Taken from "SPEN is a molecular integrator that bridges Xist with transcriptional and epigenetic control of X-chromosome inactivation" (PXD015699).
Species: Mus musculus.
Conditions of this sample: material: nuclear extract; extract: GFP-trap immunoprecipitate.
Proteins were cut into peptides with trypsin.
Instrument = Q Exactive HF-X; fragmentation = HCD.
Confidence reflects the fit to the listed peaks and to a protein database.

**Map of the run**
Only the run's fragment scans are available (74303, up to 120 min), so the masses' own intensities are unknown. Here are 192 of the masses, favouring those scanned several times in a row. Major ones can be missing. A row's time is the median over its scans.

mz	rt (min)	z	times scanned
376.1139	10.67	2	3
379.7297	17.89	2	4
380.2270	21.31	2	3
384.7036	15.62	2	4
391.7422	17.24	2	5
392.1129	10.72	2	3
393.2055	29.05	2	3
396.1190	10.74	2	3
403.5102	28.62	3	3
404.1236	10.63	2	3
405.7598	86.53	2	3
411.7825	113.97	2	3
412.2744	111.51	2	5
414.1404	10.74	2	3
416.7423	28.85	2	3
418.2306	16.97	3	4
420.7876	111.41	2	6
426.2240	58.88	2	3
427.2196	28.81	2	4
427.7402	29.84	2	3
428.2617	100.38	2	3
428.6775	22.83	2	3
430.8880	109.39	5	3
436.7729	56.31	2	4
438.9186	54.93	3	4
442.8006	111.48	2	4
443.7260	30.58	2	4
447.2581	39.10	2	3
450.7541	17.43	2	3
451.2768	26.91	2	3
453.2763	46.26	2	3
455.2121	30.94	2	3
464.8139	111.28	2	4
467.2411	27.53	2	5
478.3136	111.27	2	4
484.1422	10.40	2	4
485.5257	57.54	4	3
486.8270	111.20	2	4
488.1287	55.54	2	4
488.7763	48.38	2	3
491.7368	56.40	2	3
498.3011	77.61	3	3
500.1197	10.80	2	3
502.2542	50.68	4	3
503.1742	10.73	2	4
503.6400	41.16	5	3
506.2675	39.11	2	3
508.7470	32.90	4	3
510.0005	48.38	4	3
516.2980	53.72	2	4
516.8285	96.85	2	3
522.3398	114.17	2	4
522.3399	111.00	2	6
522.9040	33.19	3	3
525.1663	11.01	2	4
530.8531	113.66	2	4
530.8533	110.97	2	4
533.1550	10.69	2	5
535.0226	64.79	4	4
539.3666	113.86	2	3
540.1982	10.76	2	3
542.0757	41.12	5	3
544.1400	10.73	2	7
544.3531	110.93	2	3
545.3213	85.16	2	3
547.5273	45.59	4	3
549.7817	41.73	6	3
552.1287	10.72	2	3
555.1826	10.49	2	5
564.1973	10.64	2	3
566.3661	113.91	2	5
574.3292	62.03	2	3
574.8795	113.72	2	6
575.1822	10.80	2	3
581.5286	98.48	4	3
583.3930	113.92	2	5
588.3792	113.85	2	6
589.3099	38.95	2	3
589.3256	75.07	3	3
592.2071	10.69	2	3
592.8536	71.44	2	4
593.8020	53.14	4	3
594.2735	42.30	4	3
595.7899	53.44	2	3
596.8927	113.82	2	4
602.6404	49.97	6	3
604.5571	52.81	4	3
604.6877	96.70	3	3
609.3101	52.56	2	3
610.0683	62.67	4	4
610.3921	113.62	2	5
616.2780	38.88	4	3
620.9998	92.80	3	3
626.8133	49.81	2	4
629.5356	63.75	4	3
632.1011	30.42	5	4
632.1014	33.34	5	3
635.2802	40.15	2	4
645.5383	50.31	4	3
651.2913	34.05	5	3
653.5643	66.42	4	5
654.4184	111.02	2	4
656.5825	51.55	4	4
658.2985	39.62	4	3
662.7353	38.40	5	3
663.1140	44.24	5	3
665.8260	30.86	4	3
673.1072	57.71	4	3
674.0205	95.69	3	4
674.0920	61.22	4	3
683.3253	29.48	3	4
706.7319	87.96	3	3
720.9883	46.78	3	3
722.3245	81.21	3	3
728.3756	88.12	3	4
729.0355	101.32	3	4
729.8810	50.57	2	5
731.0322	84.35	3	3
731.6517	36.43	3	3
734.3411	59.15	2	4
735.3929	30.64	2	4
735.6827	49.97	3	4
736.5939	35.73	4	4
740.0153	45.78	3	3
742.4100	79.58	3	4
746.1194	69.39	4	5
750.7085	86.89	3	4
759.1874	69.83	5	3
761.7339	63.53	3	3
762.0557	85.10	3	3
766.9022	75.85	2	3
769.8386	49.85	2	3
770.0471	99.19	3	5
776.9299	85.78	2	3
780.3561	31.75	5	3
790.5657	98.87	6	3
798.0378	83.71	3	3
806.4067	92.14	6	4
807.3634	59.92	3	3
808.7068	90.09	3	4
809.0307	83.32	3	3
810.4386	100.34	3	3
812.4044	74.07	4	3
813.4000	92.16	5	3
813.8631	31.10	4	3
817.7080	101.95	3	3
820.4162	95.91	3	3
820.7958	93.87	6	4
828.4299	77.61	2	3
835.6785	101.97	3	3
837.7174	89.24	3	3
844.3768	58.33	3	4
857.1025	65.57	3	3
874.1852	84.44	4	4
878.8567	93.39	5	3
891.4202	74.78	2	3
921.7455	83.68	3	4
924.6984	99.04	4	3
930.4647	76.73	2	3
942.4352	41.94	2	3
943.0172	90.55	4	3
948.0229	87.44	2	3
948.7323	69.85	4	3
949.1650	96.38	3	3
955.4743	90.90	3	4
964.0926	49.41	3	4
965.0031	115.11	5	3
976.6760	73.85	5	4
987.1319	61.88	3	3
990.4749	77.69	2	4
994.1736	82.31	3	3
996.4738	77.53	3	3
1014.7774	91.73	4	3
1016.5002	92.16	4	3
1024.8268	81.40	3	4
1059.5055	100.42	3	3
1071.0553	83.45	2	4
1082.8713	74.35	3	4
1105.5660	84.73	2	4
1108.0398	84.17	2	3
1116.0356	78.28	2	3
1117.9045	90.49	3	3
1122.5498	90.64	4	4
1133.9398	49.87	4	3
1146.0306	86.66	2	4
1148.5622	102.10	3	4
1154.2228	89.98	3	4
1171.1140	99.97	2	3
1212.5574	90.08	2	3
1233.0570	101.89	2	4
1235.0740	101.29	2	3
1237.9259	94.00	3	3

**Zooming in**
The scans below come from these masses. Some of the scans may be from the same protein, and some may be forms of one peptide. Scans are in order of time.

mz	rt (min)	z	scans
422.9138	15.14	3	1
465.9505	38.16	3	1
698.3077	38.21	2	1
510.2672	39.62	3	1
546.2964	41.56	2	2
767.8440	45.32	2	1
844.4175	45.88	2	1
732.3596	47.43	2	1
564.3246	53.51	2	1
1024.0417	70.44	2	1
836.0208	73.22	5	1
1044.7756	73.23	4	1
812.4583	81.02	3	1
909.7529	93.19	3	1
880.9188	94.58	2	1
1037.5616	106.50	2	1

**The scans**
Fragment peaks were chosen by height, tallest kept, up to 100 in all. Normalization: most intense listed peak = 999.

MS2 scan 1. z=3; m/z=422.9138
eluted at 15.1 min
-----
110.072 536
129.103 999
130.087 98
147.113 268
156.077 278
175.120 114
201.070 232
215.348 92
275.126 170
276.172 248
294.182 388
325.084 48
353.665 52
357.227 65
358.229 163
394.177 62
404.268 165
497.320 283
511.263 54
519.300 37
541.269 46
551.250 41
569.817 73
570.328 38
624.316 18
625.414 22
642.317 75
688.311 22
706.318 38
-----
Top hit: KTSTSHKPPRK
Conf.: 0.99
Source protein: Microtubule-associated protein 6 (Map6, Q7TSJ2)
Peak assignments: immonium H 110.072, y1-H2O 129.103, y1-NH3 130.087, y1 147.113, y4 497.320, y9^2 519.300, y10^2 569.817, b6-H2O 624.316, y5 625.414, b6 642.317

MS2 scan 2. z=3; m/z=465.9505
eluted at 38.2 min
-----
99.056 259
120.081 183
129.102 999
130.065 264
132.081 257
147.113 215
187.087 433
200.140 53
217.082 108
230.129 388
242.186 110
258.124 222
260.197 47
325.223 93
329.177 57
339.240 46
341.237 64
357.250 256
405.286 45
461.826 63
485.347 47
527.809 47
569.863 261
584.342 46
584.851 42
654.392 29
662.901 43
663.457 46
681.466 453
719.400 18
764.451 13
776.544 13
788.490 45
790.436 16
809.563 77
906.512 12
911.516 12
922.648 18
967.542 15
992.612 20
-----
Top hit: AWTDIKPVKPIK
Conf.: 0.99
Source protein: Microtubule-associated protein 6 (Map6, Q7TSJ2)
Peak assignments: y1-H2O 129.102, y1 147.113, internal TD 217.082, a2 230.129, y2-H2O 242.186, b2 258.124, y2 260.197, internal KPV 325.223, y3-H2O 339.240, y6^2 341.237, y3 357.250, y7^2 405.286, y8^2 461.826, y4 485.347, y10^2 569.863, y11-NH3^2 654.392, y11^2 662.901, y6 681.466, y7 809.563, y8 922.648

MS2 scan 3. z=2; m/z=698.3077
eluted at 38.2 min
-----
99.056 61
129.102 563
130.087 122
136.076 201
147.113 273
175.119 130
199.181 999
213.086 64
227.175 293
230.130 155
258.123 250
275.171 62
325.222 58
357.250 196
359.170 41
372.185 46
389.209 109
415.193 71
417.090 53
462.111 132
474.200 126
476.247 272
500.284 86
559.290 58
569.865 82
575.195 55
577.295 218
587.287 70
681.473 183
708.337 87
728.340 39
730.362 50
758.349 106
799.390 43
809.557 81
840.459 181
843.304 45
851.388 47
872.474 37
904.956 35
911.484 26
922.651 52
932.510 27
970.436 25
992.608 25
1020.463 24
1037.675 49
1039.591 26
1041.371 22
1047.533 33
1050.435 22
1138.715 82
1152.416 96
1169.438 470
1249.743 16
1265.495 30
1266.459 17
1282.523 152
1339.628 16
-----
Top hit: ILCEQCM[+15.9949]T[-18.0106]SNQK
Conf.: 0.60
Lower-ranked matches: ILCE[-18.0106]QCM[+15.9949]TSNQK, probability 0.20; another sequence or form, probability 0.20
Source protein: Transcriptional repressor p66-beta (Gatad2b, Q8VHR5), if the peptide is right
Peak assignments (best match): y1-H2O 129.102, y1-NH3 130.087, y1 147.113, a2 199.181, b2 227.175, y2 275.171, y3-NH3 372.185, internal LCEQ 474.200, y4 476.247, y5 559.290, b5 587.287, y10-NH3 1152.416, y10 1169.438, y11-NH3 1265.495, y11 1282.523

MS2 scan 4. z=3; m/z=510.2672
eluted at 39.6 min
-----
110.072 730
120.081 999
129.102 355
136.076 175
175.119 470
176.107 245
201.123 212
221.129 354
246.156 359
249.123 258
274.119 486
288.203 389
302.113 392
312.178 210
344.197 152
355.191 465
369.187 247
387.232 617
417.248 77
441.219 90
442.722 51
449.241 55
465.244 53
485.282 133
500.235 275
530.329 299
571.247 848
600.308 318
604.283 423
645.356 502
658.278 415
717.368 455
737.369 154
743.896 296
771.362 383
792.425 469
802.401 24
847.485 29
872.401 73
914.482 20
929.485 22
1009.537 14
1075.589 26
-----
Top hit: QRVESHFDLELR
Conf.: 0.99
Source protein: Pre-mRNA-processing-splicing factor 8 (Prpf8, Q99PV0)
Peak assignments: immonium H 110.072, immonium F 120.081, y1 175.119, y2 288.203, b6^2 369.187, y3 417.248, b7^2 442.722, y7^2 465.244, b8^2 500.235, y4 530.329, b5 600.308, y5 645.356, b6 737.369, y6 792.425, y7 929.485

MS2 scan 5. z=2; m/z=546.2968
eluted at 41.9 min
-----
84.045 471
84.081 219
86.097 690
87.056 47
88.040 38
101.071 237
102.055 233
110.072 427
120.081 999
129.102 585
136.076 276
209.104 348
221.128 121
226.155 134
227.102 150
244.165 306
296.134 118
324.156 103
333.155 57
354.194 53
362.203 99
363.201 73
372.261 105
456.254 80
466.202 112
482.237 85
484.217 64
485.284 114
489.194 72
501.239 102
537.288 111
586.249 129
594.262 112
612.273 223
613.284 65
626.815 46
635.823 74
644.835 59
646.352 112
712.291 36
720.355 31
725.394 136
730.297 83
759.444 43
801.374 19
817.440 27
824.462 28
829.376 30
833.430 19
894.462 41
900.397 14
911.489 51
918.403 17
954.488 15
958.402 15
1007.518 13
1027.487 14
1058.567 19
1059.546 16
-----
Top hit: not identified
Several fragments fit a peptide of similar m/z: AHSSTQPPEFDSGVETFSVHTDKPK (5+), giving b2 209.104, y2 244.165, b3 296.134, y3 372.261, b5 484.217, b6 612.273, y6 725.394, y7 824.462, y8 911.489, y9 1058.567

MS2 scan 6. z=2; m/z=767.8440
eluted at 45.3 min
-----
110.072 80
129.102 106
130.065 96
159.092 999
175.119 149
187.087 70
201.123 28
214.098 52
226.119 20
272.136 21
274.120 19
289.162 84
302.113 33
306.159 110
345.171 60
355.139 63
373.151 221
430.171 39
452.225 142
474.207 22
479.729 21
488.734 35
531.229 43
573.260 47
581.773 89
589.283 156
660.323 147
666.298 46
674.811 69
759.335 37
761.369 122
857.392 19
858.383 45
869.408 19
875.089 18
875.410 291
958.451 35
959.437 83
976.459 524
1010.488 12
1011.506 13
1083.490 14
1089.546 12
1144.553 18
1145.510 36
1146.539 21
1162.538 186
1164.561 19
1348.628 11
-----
Top hit: ADWWTNTAHYNR
Conf.: 0.99
Source protein: Pre-mRNA-processing-splicing factor 8 (Prpf8, Q99PV0)
Peak assignments: immonium H 110.072, immonium W 159.092, y1 175.119, y2-NH3 272.136, internal DW-CO 274.120, y2 289.162, internal DW 302.113, b3-H2O 355.139, b3 373.151, y3 452.225, y8-H2O^2 479.729, y8^2 488.734, y9-NH3^2 573.260, y9^2 581.773, y4 589.283, y5 660.323, y10-NH3^2 666.298, y10^2 674.811, precursor-NH3^2 759.335, y6 761.369, y7-NH3 858.383, y7 875.410, y8-H2O 958.451, y8-NH3 959.437, y8 976.459, y9-NH3 1145.510, y9 1162.538, y10 1348.628

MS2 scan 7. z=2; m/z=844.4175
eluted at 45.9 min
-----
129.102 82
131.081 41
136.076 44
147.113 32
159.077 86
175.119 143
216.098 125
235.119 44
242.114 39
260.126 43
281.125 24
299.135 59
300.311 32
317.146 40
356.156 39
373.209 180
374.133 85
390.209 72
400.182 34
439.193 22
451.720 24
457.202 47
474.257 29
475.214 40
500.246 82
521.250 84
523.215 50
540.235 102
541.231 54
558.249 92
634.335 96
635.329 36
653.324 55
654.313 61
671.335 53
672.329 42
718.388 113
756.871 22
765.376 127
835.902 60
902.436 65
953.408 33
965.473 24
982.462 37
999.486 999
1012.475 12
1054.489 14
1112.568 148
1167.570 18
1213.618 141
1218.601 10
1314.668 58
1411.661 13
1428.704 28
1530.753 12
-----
Top hit: SATNTTLPHMLMSQR
Conf.: 0.99
Source protein: Transcriptional repressor p66-beta (Gatad2b, Q8VHR5)
Peak assignments: a2 131.081, b2 159.077, y1 175.119, internal TN 216.098, internal PH 235.119, b3-H2O 242.114, b3 260.126, internal TNT-H2O 299.135, internal TNT 317.146, b4-H2O 356.156, y3 390.209, y7^2 451.720, b5-H2O 457.202, b5 475.214, y8^2 500.246, y4 521.250, b6-H2O 558.249, y5 634.335, b7-H2O 671.335, y13-NH3^2 756.871, y6 765.376, precursor-NH3^2 835.902, y7 902.436, y8-NH3 982.462, y8 999.486, b10 1054.489, y9 1112.568, b11 1167.570, y10 1213.618, y11 1314.668, y12 1428.704

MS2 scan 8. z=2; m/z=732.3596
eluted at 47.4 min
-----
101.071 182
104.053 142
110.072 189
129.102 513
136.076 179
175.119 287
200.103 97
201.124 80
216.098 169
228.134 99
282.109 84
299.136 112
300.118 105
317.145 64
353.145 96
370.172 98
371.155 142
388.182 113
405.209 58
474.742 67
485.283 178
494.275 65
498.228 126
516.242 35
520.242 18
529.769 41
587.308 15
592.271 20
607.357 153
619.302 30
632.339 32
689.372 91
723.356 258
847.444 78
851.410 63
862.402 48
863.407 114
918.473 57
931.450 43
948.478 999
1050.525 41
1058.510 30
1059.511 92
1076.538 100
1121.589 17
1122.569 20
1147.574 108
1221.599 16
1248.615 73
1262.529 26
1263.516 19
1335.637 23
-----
Top hit: QSTAQPEDLAFTR
Conf.: 0.99
Source protein: RWD domain-containing protein 2B (Rwdd2b, Q99M03)
Peak assignments: a1 101.071, y1 175.119, internal AQ 200.103, b2 216.098, b3-H2O 299.136, b3-NH3 300.118, b3 317.145, b4-H2O 370.172, b4-NH3 371.155, b4 388.182, y8^2 474.742, y4 494.275, b5-H2O 498.228, b5 516.242, y9-H2O^2 529.769, y5 607.357, precursor-H2O^2 723.356, y8-NH3 931.450, y8 948.478, y9-NH3 1059.511, y9 1076.538, y10 1147.574, y11 1248.615

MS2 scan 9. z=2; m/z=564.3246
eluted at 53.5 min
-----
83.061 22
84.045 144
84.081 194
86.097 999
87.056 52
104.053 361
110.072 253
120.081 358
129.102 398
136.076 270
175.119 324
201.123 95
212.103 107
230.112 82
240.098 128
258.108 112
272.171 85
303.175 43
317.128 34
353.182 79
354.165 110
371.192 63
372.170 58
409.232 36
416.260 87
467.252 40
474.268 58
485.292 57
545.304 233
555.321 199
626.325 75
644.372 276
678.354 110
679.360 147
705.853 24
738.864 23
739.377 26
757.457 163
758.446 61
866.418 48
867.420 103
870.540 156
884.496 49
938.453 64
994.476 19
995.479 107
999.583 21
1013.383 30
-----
Top hit: QELLVEIQR
Conf.: 0.99
Source protein: Cytohesin-2 (Cyth2, P63034)
Peak assignments: immonium E-H2O 84.045, immonium L/I 86.097, y1 175.119, a2 230.112, b2-H2O 240.098, b2 258.108, y2 303.175, b3-H2O 353.182, b3-NH3 354.165, b3 371.192, y3 416.260, b4-NH3 467.252, y4 545.304, precursor-H2O^2 555.321, y5 644.372, y6 757.457, y7 870.540, y8 999.583
Further peaks fit a co-eluting peptide: MGAGMGFGLER (2+), giving b4 317.128, y4 474.268, y6 678.354, y8 866.418, y10 994.476

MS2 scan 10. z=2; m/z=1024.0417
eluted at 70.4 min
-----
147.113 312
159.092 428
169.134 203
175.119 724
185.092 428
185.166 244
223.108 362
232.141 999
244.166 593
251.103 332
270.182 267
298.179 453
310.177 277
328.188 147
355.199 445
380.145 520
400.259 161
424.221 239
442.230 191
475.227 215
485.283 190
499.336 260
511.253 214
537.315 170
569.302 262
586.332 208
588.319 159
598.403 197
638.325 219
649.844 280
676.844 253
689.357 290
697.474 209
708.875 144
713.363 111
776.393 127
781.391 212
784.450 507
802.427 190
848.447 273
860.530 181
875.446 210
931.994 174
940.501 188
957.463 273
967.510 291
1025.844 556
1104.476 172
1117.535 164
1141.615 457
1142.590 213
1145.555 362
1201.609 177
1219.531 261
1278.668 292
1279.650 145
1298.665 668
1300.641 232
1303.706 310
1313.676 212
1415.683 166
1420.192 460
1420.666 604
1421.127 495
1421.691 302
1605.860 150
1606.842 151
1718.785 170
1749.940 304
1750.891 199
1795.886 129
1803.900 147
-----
Top hit: [+42.0106]-AALGSSSQNVTEYVVRVPK
Conf.: 0.99
Source protein: General transcription factor IIF subunit 1 (Gtf2f1, Q3THK3)
Peak assignments: y1 147.113, b2 185.092, y2 244.166, a3 270.182, b3 298.179, b4 355.199, b5-H2O 424.221, b5 442.230, y4 499.336, b6-H2O 511.253, y5 598.403, y6 697.474, y7 860.530, y17^2 931.994, b10 957.463, y18^2 967.510, y14 1605.860, b17 1803.900

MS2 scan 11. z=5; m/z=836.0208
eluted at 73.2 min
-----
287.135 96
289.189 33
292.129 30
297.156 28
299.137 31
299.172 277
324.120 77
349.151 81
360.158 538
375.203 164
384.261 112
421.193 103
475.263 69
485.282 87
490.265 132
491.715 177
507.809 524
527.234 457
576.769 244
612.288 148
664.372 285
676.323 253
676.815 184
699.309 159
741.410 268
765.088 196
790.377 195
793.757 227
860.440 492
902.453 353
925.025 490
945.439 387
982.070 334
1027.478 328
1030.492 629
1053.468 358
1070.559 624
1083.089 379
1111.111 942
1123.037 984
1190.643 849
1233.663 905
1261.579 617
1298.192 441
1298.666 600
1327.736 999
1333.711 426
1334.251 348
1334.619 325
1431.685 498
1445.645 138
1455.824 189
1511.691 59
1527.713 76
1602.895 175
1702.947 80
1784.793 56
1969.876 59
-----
Top hit: VMEPDPYSDHVAAVAQSSAGSDLFVFKPSEPRPLYIQK
Conf.: 0.90
Source protein: WD repeat-containing protein 75 (Wdr75, Q3U821)
Peak assignments: internal AQS 287.135, internal VAQ 299.172, b3 360.158, y8^2 507.809, y11^2 664.372, internal PYSDHV 699.309, y21^3 793.757, y15^2 925.025, y19^2 1111.111, y22^2 1233.663, y11 1327.736, y12 1455.824, b14 1511.691, y13 1602.895

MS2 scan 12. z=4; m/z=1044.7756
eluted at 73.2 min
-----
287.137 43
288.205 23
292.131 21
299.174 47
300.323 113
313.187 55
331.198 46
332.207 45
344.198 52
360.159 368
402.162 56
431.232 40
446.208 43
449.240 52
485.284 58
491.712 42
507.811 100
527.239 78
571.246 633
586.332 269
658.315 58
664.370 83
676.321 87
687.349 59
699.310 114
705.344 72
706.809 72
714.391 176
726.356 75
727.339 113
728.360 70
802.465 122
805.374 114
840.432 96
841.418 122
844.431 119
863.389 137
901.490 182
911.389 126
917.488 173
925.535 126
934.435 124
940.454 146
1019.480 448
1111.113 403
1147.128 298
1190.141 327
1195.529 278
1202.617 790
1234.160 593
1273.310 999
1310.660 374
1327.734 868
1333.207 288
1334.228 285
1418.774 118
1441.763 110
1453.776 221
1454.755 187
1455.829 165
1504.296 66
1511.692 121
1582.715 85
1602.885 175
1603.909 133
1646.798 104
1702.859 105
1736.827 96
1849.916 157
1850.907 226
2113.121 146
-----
The same neutral mass as scan 11, at another charge and at about the same time. Shared peaks include scan 11's b3, b14, y8^2, y11, y11^2, y12, y13 and y19^2.
Top hit: VMEPDPYSDHVAAVAQSSAGSDLFVFKPSEPRPLYIQK
Conf.: 0.90
Source protein: WD repeat-containing protein 75 (Wdr75, Q3U821)
Peak assignments: internal AQS 287.137, internal VAQ 299.174, internal KPS 313.187, b3 360.159, y8^2 507.811, y11^2 664.370, internal PYSDHV 699.310, b13^2 706.809, y19^2 1111.113, y21^2 1190.141, y11 1327.734, y24^2 1333.207, y27^2 1453.776, y12 1455.829, b14 1511.692, b15 1582.715, y13 1602.885

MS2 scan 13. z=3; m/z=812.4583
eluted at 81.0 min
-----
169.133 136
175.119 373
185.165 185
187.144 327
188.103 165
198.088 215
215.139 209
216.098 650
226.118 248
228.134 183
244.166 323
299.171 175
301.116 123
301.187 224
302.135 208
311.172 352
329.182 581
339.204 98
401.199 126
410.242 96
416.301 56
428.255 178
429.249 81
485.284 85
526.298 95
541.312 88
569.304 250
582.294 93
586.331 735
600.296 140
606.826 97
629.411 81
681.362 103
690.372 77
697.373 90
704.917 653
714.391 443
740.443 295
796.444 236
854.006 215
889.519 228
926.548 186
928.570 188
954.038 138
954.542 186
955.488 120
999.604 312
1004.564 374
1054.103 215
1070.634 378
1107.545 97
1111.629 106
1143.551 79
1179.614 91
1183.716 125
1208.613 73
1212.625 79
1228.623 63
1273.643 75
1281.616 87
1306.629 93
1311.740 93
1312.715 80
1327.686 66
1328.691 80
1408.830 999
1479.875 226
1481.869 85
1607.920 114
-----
Top hit: NTLVTEAVQAPQLAAEAVNVIKR
Conf.: 0.99
Source protein: H/ACA ribonucleoprotein complex subunit DKC1 (Dkc1, Q9ESX5)
Peak assignments: y1 175.119, internal TL-CO 187.144, a2 188.103, b2-H2O 198.088, internal TL 215.139, b2 216.098, internal PQ 226.118, internal VQ 228.134, internal AVQ 299.171, a3 301.187, internal TEA 302.135, b3-H2O 311.172, b3 329.182, internal PQL 339.204, b4-H2O 410.242, y3 416.301, b4 428.255, y5 629.411, y13^2 704.917, y14^2 740.443, y16^2 854.006, y17^2 889.519, y8 928.570, y18^2 954.038, y18^2 iso1 954.542, y9 999.604, y19^2 1004.564, y20^2 1054.103, y10 1070.634, y11 1183.716, y13 1408.830, y14 1479.875, y15 1607.920

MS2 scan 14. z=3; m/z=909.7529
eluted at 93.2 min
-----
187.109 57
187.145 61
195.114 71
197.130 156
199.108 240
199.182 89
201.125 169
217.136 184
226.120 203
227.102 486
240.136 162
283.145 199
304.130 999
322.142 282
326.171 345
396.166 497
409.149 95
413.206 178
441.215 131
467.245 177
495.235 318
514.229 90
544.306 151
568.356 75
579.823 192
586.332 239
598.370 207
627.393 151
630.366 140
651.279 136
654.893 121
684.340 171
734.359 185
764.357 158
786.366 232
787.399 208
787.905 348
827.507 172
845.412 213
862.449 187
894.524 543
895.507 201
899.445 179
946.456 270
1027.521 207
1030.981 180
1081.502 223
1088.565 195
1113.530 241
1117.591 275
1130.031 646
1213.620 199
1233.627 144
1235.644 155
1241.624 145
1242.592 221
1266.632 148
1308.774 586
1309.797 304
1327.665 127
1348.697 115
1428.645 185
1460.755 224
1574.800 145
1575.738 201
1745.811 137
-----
Top hit: GTYFPTWEGLFWEKASGFEESMK
Conf.: 0.90
Source protein: Pre-mRNA-processing-splicing factor 8 (Prpf8, Q99PV0)
Peak assignments: b3-H2O 304.130, b3 322.142, internal PTWE 514.229, internal PTWEGL 684.340, y17^2 1030.981, y18^2 1081.502, y10 1113.530, y19^2 1130.031, y12 1428.645, y13 1575.738, y15 1745.811

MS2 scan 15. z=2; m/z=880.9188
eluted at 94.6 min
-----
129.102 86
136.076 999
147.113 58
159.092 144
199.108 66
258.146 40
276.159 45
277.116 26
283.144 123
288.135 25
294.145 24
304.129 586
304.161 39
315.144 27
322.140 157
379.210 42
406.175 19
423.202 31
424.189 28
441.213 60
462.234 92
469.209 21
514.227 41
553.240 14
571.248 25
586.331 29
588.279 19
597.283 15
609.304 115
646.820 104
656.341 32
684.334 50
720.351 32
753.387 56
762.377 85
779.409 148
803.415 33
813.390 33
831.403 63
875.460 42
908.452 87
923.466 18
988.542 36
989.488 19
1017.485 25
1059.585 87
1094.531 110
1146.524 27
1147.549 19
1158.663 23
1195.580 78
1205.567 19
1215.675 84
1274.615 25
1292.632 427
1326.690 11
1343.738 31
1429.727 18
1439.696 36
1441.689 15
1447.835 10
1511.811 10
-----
Against scan 14, this peptide measures about 966.41 Da lighter. Shared peaks include scan 14's b3. Moved by the same mass, divided by the ion's charge: that scan's y10 to 147.113 (y1 here), y12 to 462.234 (y3 here), y15 to 779.409 (y6 here), y19^2 to 646.820 (y10^2 here).
Top hit: GTYFPTWEGLFWEK
Conf.: 0.99
Source protein: Pre-mRNA-processing-splicing factor 8 (Prpf8, Q99PV0)
Peak assignments: y1-H2O 129.102, immonium Y 136.076, y1 147.113, immonium W 159.092, internal PT 199.108, y2-H2O 258.146, internal TW 288.135, a3 294.145, b3-H2O 304.129, b3 322.140, a4 441.213, y3 462.234, b4 469.209, internal PTWE 514.227, internal PTWEG 571.248, y4 609.304, y10^2 646.820, internal PTWEGL 684.334, y11^2 720.351, y6-NH3 762.377, y6 779.409, y7 908.452, y8 1094.531, y9 1195.580, y10-H2O 1274.615, y10 1292.632, y11 1439.696

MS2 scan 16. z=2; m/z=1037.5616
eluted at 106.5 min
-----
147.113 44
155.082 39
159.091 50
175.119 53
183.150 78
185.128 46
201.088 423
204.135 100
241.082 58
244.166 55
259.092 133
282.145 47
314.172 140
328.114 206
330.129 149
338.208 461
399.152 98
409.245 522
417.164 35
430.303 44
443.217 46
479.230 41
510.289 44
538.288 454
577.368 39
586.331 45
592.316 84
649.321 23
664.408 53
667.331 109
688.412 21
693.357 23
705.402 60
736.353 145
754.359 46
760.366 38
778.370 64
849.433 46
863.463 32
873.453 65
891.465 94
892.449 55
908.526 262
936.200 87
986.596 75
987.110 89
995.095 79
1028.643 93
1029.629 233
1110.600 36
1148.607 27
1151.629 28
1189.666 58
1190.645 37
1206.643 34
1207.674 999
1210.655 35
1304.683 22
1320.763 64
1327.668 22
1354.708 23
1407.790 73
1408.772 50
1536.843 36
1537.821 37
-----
Top hit: [-17.0265]-QLLAEESLPTTPFSFILGK
Conf.: 0.99
Source protein: WD repeat-containing protein 75 (Wdr75, Q3U821)
Peak assignments: y1 147.113, internal LA 185.128, internal AE 201.088, y2 204.135, internal EE-H2O 241.082, internal EE 259.092, internal LAE 314.172, internal AEE 330.129, b3 338.208, b4 409.245, internal AEES 417.164, y4 430.303, internal LAEE 443.217, internal PFSF 479.230, a5 510.289, b5 538.288, y5 577.368, internal PFSFI 592.316, b6-H2O 649.321, y6 664.408, b6 667.331, internal PFSFIL 705.402, b7-H2O 736.353, b7 754.359, b8-H2O 849.433, y8 908.526, y11-H2O 1189.666, y11-NH3 1190.645, y11 1207.674, y12 1320.763, y13 1407.790, y14 1536.843

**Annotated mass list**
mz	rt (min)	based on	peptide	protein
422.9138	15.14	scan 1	KTSTSHKPPRK	Map6
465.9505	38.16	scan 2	AWTDIKPVKPIK	Map6
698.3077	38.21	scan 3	ILCEQCM[+15.9949]T[-18.0106]SNQK (uncertain)	Gatad2b, if the peptide is right
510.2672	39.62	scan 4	QRVESHFDLELR	Prpf8
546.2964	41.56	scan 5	unknown	-
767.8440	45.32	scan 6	ADWWTNTAHYNR	Prpf8
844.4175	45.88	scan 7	SATNTTLPHMLMSQR	Gatad2b
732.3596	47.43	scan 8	QSTAQPEDLAFTR	Rwdd2b
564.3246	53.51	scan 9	QELLVEIQR	Cyth2
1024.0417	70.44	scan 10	[+42.0106]-AALGSSSQNVTEYVVRVPK	Gtf2f1
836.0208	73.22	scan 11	VMEPDPYSDHVAAVAQSSAGSDLFVFKPSEPRPLYIQK	Wdr75
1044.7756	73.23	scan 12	VMEPDPYSDHVAAVAQSSAGSDLFVFKPSEPRPLYIQK	Wdr75
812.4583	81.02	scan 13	NTLVTEAVQAPQLAAEAVNVIKR	Dkc1
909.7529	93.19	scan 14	GTYFPTWEGLFWEKASGFEESMK	Prpf8
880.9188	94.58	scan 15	GTYFPTWEGLFWEK	Prpf8
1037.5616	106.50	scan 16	[-17.0265]-QLLAEESLPTTPFSFILGK	Wdr75

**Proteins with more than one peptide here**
- Scans 1 and 2: 2 peptides of Microtubule-associated protein 6 (Map6, Q7TSJ2). These scans cover residues 436-447 and 515-525 of its 906 residues.
- Scans 4, 6, 14 and 15: 4 peptides of Pre-mRNA-processing-splicing factor 8 (Prpf8, Q99PV0). These scans cover residues 675-686, 747-758 and 1492-1514 of its 2335 residues.
- Scans 11, 12 and 16: 2 peptides of WD repeat-containing protein 75 (Wdr75, Q3U821). These scans cover residues 584-621 and 682-700 of its 830 residues.